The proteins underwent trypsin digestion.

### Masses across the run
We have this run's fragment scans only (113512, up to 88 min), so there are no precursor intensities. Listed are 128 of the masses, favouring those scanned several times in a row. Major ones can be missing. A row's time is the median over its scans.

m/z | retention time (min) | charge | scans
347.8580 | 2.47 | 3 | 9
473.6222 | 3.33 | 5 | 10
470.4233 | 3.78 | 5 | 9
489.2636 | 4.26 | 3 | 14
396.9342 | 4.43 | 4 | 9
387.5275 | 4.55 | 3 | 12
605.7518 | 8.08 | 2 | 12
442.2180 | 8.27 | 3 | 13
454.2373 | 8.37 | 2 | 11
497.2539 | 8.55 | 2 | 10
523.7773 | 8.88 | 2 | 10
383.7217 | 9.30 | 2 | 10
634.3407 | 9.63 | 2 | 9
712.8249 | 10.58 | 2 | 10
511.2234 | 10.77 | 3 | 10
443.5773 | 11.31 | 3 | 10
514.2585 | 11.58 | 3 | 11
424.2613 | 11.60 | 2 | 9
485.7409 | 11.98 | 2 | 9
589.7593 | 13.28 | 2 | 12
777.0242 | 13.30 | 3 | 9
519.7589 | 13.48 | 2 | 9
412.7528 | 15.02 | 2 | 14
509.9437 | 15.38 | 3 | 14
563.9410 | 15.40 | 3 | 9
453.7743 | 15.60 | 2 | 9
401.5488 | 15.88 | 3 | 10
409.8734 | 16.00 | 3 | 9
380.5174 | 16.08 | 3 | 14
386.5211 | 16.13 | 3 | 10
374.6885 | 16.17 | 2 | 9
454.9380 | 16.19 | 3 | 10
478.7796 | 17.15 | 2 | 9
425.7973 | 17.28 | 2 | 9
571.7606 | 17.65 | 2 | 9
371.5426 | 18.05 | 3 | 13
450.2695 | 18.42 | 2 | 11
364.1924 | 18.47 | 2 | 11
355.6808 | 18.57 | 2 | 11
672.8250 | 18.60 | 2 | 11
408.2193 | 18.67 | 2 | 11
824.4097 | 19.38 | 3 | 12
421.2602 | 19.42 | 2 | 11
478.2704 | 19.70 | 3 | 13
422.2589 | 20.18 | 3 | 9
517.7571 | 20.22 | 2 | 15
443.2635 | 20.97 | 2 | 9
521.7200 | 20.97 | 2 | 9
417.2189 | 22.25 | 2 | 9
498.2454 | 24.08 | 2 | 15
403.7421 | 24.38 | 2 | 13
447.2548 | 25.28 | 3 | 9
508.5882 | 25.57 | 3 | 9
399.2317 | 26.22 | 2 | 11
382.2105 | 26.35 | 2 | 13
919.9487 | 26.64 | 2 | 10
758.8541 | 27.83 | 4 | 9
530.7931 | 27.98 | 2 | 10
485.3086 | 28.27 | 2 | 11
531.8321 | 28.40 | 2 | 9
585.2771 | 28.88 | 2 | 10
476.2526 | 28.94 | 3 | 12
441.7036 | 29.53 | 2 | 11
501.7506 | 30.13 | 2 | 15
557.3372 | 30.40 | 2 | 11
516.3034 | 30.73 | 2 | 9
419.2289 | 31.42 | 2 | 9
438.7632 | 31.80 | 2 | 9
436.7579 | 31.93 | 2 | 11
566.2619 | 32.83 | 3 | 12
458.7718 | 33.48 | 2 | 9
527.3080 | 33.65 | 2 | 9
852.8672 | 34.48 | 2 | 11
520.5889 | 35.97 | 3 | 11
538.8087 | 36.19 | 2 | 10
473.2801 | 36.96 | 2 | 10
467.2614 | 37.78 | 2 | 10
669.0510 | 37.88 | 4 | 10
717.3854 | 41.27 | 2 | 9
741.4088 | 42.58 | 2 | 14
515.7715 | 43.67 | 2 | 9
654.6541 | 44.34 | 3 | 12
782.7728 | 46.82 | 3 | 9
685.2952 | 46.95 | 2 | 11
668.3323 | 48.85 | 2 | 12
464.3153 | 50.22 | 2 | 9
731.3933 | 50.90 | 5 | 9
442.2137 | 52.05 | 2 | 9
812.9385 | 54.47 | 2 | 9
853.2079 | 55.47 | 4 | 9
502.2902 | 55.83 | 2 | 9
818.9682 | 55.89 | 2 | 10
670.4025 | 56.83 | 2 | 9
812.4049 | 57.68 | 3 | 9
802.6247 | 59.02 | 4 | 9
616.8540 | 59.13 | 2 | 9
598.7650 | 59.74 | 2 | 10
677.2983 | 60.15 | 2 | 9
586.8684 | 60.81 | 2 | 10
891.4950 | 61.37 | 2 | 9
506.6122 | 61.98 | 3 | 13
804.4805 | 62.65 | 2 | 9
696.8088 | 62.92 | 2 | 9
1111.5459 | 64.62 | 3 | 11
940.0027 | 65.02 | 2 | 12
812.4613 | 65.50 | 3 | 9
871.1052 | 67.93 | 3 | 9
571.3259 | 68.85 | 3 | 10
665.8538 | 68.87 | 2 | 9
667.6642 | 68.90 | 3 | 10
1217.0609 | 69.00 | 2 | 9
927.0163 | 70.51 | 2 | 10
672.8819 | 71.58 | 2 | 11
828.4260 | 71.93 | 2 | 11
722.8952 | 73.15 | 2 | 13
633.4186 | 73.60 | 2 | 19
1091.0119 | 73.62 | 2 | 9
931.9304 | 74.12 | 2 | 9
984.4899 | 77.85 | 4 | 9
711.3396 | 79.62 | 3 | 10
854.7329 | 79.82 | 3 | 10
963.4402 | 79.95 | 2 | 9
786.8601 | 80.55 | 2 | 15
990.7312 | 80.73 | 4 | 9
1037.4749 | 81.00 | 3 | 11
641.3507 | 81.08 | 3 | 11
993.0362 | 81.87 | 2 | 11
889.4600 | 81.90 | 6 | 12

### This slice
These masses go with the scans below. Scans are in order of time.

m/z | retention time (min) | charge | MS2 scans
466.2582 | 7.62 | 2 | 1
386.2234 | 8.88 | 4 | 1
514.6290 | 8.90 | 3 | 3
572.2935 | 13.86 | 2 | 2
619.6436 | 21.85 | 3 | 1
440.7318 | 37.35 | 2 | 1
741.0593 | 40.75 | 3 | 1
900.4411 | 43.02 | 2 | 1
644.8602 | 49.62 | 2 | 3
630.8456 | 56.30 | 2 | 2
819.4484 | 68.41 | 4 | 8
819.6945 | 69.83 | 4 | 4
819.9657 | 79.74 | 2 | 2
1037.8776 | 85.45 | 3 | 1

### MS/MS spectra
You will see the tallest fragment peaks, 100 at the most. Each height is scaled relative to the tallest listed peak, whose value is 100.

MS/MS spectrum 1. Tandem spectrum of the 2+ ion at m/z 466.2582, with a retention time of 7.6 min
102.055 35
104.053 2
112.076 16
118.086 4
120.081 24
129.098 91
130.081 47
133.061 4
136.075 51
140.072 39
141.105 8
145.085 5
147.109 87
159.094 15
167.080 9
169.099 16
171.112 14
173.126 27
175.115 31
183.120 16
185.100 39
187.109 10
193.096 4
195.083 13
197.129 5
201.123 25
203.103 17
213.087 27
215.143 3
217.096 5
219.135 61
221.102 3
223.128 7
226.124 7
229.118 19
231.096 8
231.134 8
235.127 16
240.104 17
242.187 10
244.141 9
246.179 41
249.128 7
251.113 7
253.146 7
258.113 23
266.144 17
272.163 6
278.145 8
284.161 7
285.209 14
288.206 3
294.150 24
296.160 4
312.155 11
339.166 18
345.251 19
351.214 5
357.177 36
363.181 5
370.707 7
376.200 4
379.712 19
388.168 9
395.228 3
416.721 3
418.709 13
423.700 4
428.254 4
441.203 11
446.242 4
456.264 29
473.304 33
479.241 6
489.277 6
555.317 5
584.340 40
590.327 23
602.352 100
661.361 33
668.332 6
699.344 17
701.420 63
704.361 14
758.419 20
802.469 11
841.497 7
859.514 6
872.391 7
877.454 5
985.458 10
Annotation:
  246.18 y2
  345.25 y3
  473.30 y4
  602.35 y5
  701.42 y6
  351.21 y6++
  802.47 y7
  231.10 b2
  584.34 y5-H2O
  213.09 b2-H2O
  312.16 b3-H2O
  441.20 b4-H2O
  668.33 b6-H2O
  102.06 a1
  203.10 a2
  339.17 internal VEQ-H2O
  357.18 internal VEQ
Candidate: ETVEQVVK
Chance of being right: 99%

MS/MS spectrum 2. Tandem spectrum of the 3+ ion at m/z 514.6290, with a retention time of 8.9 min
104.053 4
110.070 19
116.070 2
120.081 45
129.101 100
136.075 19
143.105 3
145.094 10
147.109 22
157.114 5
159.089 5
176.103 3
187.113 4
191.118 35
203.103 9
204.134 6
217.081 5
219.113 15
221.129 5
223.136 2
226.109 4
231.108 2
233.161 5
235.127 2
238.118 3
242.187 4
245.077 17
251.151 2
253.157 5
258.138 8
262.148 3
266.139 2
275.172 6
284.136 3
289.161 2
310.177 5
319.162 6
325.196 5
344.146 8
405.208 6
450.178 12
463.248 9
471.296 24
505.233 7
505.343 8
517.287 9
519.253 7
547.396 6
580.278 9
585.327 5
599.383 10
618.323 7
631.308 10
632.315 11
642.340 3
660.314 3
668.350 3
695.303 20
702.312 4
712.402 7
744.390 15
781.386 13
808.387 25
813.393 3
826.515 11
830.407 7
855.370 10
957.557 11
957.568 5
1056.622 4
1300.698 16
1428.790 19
Annotation:
  275.17 y2
  471.30 y4
  599.38 y5
  826.52 y7
  957.56 y8
  1056.62 y9
  1300.70 y11
  1428.79 y12
  242.19 b2
  585.33 b5
  830.41 b7
  129.10 y1-H2O
  642.34 y11-NH3++
  463.25 b8-H2O++
  104.05 M immonium
Candidate: LKDEVMNIKPVQK
Chance of being right: 99%

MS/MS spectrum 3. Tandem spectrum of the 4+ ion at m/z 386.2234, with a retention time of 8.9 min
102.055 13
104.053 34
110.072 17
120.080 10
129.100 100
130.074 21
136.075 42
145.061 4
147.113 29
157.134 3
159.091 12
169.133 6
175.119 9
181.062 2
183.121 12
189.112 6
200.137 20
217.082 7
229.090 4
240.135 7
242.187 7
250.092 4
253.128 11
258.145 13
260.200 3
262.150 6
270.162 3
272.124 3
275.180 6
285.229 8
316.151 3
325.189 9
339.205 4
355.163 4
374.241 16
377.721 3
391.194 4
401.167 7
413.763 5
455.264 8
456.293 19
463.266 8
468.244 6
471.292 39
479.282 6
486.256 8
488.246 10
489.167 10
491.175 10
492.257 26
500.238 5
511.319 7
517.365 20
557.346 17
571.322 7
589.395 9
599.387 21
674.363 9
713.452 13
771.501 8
Same neutral mass as scan 2, at another charge and at about the same time. The peaks in common include that scan's b2, y4 and y5.
Annotation:
  147.11 y1
  374.24 y3
  471.29 y4
  599.39 y5
  413.76 y7++
  479.28 y8++
  242.19 b2
  486.26 b4
  258.15 y2-NH3
  339.21 b3-H2O
  468.24 b4-H2O
  325.19 internal PVQ
  102.06 E immonium
  104.05 M immonium
Candidate: LKDEVMNIKPVQK
Chance of being right: 99%

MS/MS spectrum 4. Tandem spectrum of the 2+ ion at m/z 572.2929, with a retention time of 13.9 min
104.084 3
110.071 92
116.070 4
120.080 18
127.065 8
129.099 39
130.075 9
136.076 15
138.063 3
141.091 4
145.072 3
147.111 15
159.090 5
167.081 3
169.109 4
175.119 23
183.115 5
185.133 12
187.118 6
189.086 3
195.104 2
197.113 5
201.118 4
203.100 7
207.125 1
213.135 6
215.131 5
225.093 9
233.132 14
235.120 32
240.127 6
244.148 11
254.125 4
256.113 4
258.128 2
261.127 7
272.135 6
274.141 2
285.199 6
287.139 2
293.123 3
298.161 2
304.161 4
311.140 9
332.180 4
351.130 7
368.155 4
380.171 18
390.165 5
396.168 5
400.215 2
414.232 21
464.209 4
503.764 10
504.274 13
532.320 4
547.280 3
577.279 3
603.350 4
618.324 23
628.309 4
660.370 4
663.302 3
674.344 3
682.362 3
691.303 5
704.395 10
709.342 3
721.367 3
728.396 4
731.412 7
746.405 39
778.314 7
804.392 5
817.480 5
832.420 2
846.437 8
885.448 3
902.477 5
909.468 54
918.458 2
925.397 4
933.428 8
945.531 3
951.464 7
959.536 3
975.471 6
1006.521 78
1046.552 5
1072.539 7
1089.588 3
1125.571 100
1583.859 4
Annotation:
  175.12 y1
  304.16 y2
  504.27 y4
  746.41 y6
  909.47 y7
  1006.52 y8
  503.76 y8++
  235.12 b2
  287.14 y2-NH3
  400.22 y3-NH3
  728.40 y6-H2O
  380.17 b3-H2O
  951.46 b8-H2O
  207.13 a2
  390.17 internal PYE
  110.07 H immonium
  136.08 Y immonium
Candidate: HPYELSLER
Chance of being right: 99%

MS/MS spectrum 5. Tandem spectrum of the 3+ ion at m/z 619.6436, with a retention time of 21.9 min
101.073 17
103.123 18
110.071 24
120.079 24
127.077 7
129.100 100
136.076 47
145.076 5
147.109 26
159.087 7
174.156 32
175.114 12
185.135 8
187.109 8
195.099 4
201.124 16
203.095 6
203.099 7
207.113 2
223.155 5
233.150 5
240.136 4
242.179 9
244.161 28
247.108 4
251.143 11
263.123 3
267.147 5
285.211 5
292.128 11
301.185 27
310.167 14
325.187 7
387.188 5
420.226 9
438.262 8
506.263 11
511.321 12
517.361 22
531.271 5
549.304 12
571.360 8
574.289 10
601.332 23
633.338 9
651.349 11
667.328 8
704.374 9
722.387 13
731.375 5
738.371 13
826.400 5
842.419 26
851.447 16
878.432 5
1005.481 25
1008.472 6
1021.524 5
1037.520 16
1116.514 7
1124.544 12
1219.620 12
Annotation: -
Candidate: no confident match

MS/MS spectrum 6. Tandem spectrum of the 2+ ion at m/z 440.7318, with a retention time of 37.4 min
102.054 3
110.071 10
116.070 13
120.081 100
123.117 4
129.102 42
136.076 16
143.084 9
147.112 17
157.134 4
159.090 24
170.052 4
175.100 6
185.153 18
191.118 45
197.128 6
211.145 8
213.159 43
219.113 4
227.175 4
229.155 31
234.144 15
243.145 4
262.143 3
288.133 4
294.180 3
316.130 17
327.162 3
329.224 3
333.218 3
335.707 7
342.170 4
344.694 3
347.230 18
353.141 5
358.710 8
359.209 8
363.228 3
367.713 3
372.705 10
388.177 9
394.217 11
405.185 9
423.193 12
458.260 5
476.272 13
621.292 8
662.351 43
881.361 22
Annotation:
  147.11 y1
  234.14 y2
  347.23 y3
  476.27 y4
  662.35 y5
  219.11 b2
  129.10 y1-H2O
  329.22 y3-H2O
  458.26 y4-H2O
  191.12 a2
  288.13 internal WE-CO
  316.13 internal WE
  102.05 E immonium
  120.08 F immonium
  159.09 W immonium
Candidate: AFWELSK
Chance of being right: 99%

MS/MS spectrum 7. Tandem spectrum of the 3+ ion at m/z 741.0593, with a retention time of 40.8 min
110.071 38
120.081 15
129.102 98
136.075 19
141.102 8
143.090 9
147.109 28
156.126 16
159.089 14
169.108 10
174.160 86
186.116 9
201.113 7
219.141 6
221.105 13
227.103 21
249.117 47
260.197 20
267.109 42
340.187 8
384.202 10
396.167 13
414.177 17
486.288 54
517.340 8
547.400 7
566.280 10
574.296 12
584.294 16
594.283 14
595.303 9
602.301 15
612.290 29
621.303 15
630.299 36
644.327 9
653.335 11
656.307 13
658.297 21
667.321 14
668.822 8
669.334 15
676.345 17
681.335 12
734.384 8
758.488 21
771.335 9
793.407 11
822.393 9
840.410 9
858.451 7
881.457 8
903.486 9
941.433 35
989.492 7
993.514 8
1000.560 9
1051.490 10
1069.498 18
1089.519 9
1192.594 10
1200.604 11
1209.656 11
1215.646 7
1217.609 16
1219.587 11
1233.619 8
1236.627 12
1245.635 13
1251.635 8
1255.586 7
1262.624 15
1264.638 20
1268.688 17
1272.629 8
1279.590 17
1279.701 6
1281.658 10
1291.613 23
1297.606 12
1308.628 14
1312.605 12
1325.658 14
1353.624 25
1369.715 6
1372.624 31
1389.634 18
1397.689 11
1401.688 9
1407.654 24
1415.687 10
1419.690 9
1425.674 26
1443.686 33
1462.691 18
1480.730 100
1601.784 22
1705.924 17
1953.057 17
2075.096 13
Annotation:
  260.20 y2
  486.29 y4
  1000.56 y9
  1279.70 y12
  1705.92 y16
  267.11 b2
  414.18 b3
  840.41 b7
  574.30 b10++
  1419.69 b13
  129.10 y1-H2O
  186.12 y3-H2O++
  396.17 b3-H2O
  822.39 b7-H2O
  1200.60 b11-H2O
  644.33 b12-H2O++
  1401.69 b13-H2O
  1601.78 b15-H2O
  734.38 precursor-NH3+++
  110.07 H immonium
  120.08 F immonium
Candidate: EHFVNNVVAHASNISIPEIK picked at isotope +3
Chance of being right: 98%

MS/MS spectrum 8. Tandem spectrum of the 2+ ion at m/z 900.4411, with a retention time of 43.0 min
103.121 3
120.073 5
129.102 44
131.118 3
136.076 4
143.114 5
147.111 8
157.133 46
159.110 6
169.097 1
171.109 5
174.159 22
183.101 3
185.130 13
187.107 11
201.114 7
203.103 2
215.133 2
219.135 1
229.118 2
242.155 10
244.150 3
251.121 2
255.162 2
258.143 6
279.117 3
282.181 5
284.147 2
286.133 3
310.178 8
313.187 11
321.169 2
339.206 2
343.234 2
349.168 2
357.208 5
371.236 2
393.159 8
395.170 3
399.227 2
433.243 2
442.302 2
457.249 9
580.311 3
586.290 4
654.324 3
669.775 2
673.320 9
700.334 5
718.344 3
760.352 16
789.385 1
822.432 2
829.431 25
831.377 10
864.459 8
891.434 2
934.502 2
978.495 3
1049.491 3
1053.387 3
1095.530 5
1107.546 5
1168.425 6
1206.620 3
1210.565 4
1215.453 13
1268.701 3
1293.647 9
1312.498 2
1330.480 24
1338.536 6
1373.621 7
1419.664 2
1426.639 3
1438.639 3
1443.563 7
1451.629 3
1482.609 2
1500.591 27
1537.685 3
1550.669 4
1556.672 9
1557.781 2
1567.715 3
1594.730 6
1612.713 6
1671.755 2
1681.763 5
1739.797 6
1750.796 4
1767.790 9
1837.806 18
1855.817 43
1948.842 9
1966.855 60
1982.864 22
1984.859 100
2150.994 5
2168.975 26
Annotation:
  147.11 y1
  654.32 y6
  864.46 y8
  978.50 y9
  1107.55 y10
  1206.62 y11
  1293.65 y12
  279.12 b2
  393.16 b3
  129.10 y1-H2O
  251.12 a2
  891.43 precursor-NH3++
Candidate: MFNISVENPLGSEHPK picked at isotope +1
Chance of being right: 75%

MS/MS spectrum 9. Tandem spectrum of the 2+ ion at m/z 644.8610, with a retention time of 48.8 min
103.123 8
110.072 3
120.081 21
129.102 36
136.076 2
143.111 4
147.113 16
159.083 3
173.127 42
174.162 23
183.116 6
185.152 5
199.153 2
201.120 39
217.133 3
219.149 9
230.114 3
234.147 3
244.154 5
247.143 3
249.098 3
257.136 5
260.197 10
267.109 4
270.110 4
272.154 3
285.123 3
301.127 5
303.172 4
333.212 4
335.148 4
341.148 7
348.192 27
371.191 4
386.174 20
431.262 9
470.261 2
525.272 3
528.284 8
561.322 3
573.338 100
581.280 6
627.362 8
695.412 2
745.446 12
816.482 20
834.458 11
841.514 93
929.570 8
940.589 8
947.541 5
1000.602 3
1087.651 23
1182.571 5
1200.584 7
Annotation:
  147.11 y1
  234.15 y2
  333.21 y3
  561.32 y5
  745.45 y7
  816.48 y8
  929.57 y9
  1000.60 y10
  1087.65 y11
  129.10 y1-H2O
  270.11 b3-H2O
  341.15 b4-H2O
  525.27 b6-H2O
Candidate: EASALAIADIVSK picked at isotope +1
Chance of being right: 99%

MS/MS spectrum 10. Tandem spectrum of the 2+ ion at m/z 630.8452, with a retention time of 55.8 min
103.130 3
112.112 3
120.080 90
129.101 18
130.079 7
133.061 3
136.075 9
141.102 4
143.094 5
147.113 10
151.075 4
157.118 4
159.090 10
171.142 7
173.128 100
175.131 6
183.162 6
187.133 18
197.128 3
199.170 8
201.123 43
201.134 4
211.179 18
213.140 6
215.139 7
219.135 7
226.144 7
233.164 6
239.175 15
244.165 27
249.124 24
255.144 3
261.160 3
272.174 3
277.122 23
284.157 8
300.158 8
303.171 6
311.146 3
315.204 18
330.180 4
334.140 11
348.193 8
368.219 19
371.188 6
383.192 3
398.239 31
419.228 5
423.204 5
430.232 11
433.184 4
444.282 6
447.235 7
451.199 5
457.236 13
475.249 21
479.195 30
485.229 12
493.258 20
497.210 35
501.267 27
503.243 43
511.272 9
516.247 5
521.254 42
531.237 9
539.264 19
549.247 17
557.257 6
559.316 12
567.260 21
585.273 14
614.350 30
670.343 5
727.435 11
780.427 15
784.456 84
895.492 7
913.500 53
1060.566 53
Annotation:
  147.11 y1
  244.17 y2
  315.20 y3
  430.23 y4
  501.27 y5
  614.35 y6
  727.44 y7
  784.46 y8
  913.50 y9
  1060.57 y10
  201.12 b2
  348.19 b3
  129.10 y1-H2O
  895.49 y9-H2O
  330.18 b3-H2O
  516.25 b5-H2O
  173.13 a2
  233.16 internal LF-CO
  261.16 internal LF
  334.14 internal FEG
  120.08 F immonium
Candidate: SLFEGLIADAPK
Chance of being right: 90%
Other possibilities: SLFEGLLADAPK, probability 5%

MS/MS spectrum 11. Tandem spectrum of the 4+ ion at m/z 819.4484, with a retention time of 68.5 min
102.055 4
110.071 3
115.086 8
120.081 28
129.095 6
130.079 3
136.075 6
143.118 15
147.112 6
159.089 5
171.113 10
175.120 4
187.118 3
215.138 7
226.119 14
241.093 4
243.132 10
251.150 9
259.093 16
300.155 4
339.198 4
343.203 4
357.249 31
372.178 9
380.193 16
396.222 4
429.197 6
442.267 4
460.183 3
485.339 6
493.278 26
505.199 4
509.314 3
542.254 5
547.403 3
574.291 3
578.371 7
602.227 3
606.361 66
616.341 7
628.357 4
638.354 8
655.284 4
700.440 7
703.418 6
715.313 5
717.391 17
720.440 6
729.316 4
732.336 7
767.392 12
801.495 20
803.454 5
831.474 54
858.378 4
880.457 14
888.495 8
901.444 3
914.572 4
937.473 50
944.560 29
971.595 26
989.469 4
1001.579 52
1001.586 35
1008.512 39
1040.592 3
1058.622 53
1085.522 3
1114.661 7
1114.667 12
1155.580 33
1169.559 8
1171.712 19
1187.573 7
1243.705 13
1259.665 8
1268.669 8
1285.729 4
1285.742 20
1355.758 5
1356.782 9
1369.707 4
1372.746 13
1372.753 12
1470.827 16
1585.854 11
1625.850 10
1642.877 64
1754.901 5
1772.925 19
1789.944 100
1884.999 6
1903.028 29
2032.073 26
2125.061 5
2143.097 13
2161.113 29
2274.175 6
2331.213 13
Annotation:
  147.11 y1
  357.25 y3
  700.44 y6
  914.57 y8
  971.60 y9
  1058.62 y10
  1171.71 y11
  1285.74 y12
  1356.78 y13
  1470.83 y14
  1585.85 y15
  1642.88 y16
  1789.94 y17
  1903.03 y18
  2032.07 y19
  2161.11 y20
  2331.21 y22
  251.15 b2
  380.19 b3
  493.28 b4
  606.36 b5
  703.42 b6
  831.47 b7
  944.56 b8
  1001.58 b9
  1114.66 b10
  1243.71 b11
  1372.75 b12
  1625.85 y16-NH3
  1772.93 y17-NH3
  2143.10 y20-H2O
  343.20 b6-H2O++
  578.37 a5
  143.12 internal LG-CO
  171.11 internal LG
  215.14 internal IT
  226.12 internal PQ
  243.13 internal EI
  259.09 internal EE
  300.16 internal GIE
  372.18 internal IEE
  396.22 internal PQLG
  429.20 internal GIEE
  638.35 internal PQLGIE
  102.06 E immonium
  110.07 H immonium
  120.08 F immonium
Candidate: LHEILPQLGIEEIFGDNANLSGITNTKPLK
Chance of being right: 99%

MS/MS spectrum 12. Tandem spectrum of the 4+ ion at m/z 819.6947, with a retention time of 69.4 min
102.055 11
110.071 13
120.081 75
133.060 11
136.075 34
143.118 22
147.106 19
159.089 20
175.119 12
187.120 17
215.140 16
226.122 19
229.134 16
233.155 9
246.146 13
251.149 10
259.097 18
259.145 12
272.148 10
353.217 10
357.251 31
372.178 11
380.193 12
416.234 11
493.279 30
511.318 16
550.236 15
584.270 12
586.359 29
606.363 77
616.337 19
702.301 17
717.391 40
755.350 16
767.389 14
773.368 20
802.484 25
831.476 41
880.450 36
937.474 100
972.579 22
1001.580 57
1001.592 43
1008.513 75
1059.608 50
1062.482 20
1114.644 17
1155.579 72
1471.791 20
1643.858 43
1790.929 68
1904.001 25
Compared with scan 11, the neutral mass is about 0.99 Da heavier. The peaks in common include that scan's b2, b3, b4, b5, b7, b9, b10 and y3. Shifted by that mass: that scan's y9 to 972.58, y10 to 1059.61, y14 to 1471.79, y16 to 1643.86, y17 to 1790.93.
Annotation:
  357.25 y3
  972.58 y9
  1059.61 y10
  1471.79 y14
  1643.86 y16
  1790.93 y17
  1904.00 y18
  251.15 b2
  380.19 b3
  493.28 b4
  606.36 b5
  831.48 b7
  416.23 b7++
  1001.58 b9
  1114.64 b10
  1008.51 y19-NH3++
  215.14 internal IT
  372.18 internal IEE
  102.06 E immonium
  110.07 H immonium
  120.08 F immonium
Candidate: LHEILPQLGIEEIFGDNANLSGITN[Deamidated]TKPLK
Chance of being right: 75%

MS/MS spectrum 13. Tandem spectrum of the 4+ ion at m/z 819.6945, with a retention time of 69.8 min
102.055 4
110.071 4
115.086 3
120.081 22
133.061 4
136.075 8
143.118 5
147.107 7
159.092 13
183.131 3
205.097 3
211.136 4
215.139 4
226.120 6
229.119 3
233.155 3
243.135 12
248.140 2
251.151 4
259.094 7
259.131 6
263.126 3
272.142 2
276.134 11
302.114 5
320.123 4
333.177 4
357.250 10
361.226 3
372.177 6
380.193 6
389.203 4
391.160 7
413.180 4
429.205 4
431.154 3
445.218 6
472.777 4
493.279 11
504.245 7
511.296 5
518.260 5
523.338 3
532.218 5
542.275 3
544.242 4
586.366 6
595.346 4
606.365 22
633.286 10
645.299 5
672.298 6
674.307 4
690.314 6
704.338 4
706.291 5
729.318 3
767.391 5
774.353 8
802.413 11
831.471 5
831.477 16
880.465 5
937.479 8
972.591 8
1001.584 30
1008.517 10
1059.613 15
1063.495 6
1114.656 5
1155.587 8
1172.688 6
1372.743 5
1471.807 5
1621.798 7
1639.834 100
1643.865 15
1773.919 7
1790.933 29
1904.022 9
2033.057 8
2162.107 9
Relative to scan 11, this peptide measures about 0.98 Da heavier. The peaks in common include scan 11's b3, b4, b5, b7, b9, b10, b12 and y3. Shifted by that mass: that scan's y9 to 972.59, y10 to 1059.61, y11 to 1172.69, y14 to 1471.81, y16 to 1643.87.
Annotation:
  357.25 y3
  972.59 y9
  1059.61 y10
  1172.69 y11
  1471.81 y14
  1643.87 y16
  1790.93 y17
  1904.02 y18
  2033.06 y19
  2162.11 y20
  251.15 b2
  380.19 b3
  493.28 b4
  606.37 b5
  831.47 b7
  472.78 b8++
  1001.58 b9
  1114.66 b10
  1372.74 b12
  1773.92 y17-NH3
  1008.52 y19-NH3++
  320.12 internal FGD
  372.18 internal IEE
  102.06 E immonium
  110.07 H immonium
  120.08 F immonium
Candidate: LHEILPQLGIEEIFGDNANLSGITN[Deamidated]TKPLK
Chance of being right: 85%

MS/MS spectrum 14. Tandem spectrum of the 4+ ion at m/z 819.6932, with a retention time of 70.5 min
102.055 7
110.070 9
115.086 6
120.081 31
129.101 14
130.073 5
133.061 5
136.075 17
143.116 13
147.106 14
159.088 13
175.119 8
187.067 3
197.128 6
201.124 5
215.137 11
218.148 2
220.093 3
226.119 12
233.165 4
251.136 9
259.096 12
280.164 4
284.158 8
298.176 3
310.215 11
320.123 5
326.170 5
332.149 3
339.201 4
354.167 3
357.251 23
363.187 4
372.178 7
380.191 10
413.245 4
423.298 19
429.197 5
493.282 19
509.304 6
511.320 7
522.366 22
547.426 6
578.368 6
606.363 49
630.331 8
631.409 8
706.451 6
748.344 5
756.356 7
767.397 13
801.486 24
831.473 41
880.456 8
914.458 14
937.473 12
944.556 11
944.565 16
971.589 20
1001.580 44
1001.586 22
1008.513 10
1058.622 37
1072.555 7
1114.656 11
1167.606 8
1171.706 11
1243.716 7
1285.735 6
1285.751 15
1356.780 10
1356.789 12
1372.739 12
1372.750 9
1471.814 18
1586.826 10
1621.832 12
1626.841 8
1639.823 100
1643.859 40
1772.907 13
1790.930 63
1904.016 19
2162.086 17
Same precursor as scan 13. A modification may sit on another residue here, which would move the fragments between the two sites. Shared peaks include scan 13's b10, b12, y3, y14, y16, y17, y18 and y20.
Annotation:
  357.25 y3
  801.49 y7
  971.59 y9
  1058.62 y10
  1171.71 y11
  1285.75 y12
  1356.78 y13
  1471.81 y14
  1586.83 y15
  1643.86 y16
  1790.93 y17
  1904.02 y18
  2162.09 y20
  380.19 b3
  493.28 b4
  606.36 b5
  831.47 b7
  944.56 b8
  1001.58 b9
  1114.66 b10
  1243.72 b11
  1372.75 b12
  129.10 y1-H2O
  1626.84 y16-NH3
  1772.91 y17-H2O
  1008.51 y19-NH3++
  1072.56 y20-H2O++
  578.37 a5
  201.12 internal LS
  226.12 internal PQ
  320.12 internal FGD
  339.20 internal LPQ
  354.17 internal IEE-H2O
  372.18 internal IEE
  429.20 internal GIEE
  102.06 E immonium
  110.07 H immonium
  120.08 F immonium
Candidate: LHEILPQLGIEEIFGDN[Deamidated]ANLSGITNTKPLK
Chance of being right: 98%

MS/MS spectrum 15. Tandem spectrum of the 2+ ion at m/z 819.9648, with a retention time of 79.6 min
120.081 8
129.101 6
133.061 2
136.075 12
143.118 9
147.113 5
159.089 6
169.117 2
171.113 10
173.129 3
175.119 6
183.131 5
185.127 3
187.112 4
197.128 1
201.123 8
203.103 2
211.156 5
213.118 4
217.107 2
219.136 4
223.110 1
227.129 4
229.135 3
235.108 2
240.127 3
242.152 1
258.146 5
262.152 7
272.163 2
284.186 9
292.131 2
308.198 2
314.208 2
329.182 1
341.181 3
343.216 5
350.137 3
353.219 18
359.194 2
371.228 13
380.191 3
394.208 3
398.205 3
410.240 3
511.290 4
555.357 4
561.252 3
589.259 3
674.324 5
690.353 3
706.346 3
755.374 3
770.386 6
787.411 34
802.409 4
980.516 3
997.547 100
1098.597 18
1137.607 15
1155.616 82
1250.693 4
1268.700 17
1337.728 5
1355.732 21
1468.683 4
Annotation:
  175.12 y1
  262.15 y2
  690.35 y5
  787.41 y6
  997.55 y8
  1098.60 y9
  1155.62 y10
  1268.70 y11
  1355.73 y12
  171.11 b2
  371.23 b4
  770.39 y6-NH3
  980.52 y8-NH3
  1137.61 y10-H2O
  1250.69 y11-H2O
  1337.73 y12-H2O
  353.22 b4-H2O
  143.12 a2
  173.13 internal LS-CO
  201.12 internal LS
  258.15 internal SLG
  272.16 internal LGT
  308.20 internal PLP
  314.21 internal LLS
  359.19 internal SLGT
  159.09 W immonium
Candidate: GLLSLGTPLPWLESR
Chance of being right: 99%

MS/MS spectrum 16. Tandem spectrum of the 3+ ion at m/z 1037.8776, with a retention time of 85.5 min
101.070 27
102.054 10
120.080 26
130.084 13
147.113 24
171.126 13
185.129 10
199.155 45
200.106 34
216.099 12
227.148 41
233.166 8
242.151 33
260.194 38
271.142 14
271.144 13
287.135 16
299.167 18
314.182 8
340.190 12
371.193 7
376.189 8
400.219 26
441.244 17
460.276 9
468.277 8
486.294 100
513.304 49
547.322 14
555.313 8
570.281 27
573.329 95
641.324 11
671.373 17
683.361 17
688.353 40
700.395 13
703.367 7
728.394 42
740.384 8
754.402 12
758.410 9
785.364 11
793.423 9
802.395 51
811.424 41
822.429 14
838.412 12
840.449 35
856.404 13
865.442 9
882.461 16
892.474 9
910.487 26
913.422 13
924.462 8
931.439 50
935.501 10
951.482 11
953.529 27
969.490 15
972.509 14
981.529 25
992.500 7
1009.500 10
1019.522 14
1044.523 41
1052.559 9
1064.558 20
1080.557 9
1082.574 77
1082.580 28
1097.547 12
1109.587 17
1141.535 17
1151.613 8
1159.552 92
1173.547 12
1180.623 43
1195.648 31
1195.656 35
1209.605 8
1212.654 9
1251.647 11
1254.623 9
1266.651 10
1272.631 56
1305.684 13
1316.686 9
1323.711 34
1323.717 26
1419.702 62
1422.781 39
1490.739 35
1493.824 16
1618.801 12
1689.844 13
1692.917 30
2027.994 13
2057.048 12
Annotation:
  147.11 y1
  260.19 y2
  486.29 y4
  573.33 y5
  688.35 y6
  802.40 y7
  931.44 y8
  1044.52 y9
  1159.55 y10
  1272.63 y11
  1419.70 y12
  1490.74 y13
  1618.80 y14
  1689.84 y15
  1251.65 y22++
  513.30 b5
  840.45 b8
  953.53 b9
  1082.57 b10
  1195.66 b11
  1323.72 b12
  1422.78 b13
  1493.82 b14
  1692.92 b16
  130.08 y1-NH3
  468.28 y4-H2O
  555.31 y5-H2O
  785.36 y7-NH3
  913.42 y8-H2O
  1141.54 y10-H2O
  1254.62 y11-H2O
  822.43 b8-H2O
  1064.56 b10-H2O
  216.10 internal SQ
  242.15 internal LQ
  271.14 internal AQA
  287.14 internal SQA
  371.19 internal ELQ
  376.19 internal FID
  400.22 internal LSQA
  570.28 internal PTELE
  683.36 internal PTELEL
  101.07 Q immonium
  102.05 E immonium
  120.08 F immonium
Candidate: ILSQAPTELELQVAQAFIDLENN[Deamidated]SPELK
Chance of being right: 98%

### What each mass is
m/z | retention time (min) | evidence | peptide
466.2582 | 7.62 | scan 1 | ETVEQVVK
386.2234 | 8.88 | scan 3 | LKDEVMNIKPVQK
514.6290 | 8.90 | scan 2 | LKDEVMNIKPVQK
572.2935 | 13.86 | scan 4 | HPYELSLER
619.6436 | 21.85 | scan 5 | not assigned
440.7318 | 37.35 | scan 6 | AFWELSK
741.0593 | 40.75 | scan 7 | EHFVNNVVAHASNISIPEIK picked at isotope +3
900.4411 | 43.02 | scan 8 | MFNISVENPLGSEHPK picked at isotope +1 (uncertain)
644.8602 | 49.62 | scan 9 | EASALAIADIVSK picked at isotope +1
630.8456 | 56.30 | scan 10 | SLFEGLIADAPK
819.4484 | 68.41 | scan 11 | LHEILPQLGIEEIFGDNANLSGITNTKPLK
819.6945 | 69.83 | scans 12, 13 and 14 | LHEILPQLGIEEIFGDN[Deamidated]ANLSGITNTKPLK
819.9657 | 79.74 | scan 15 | GLLSLGTPLPWLESR
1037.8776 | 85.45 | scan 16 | ILSQAPTELELQVAQAFIDLENN[Deamidated]SPELK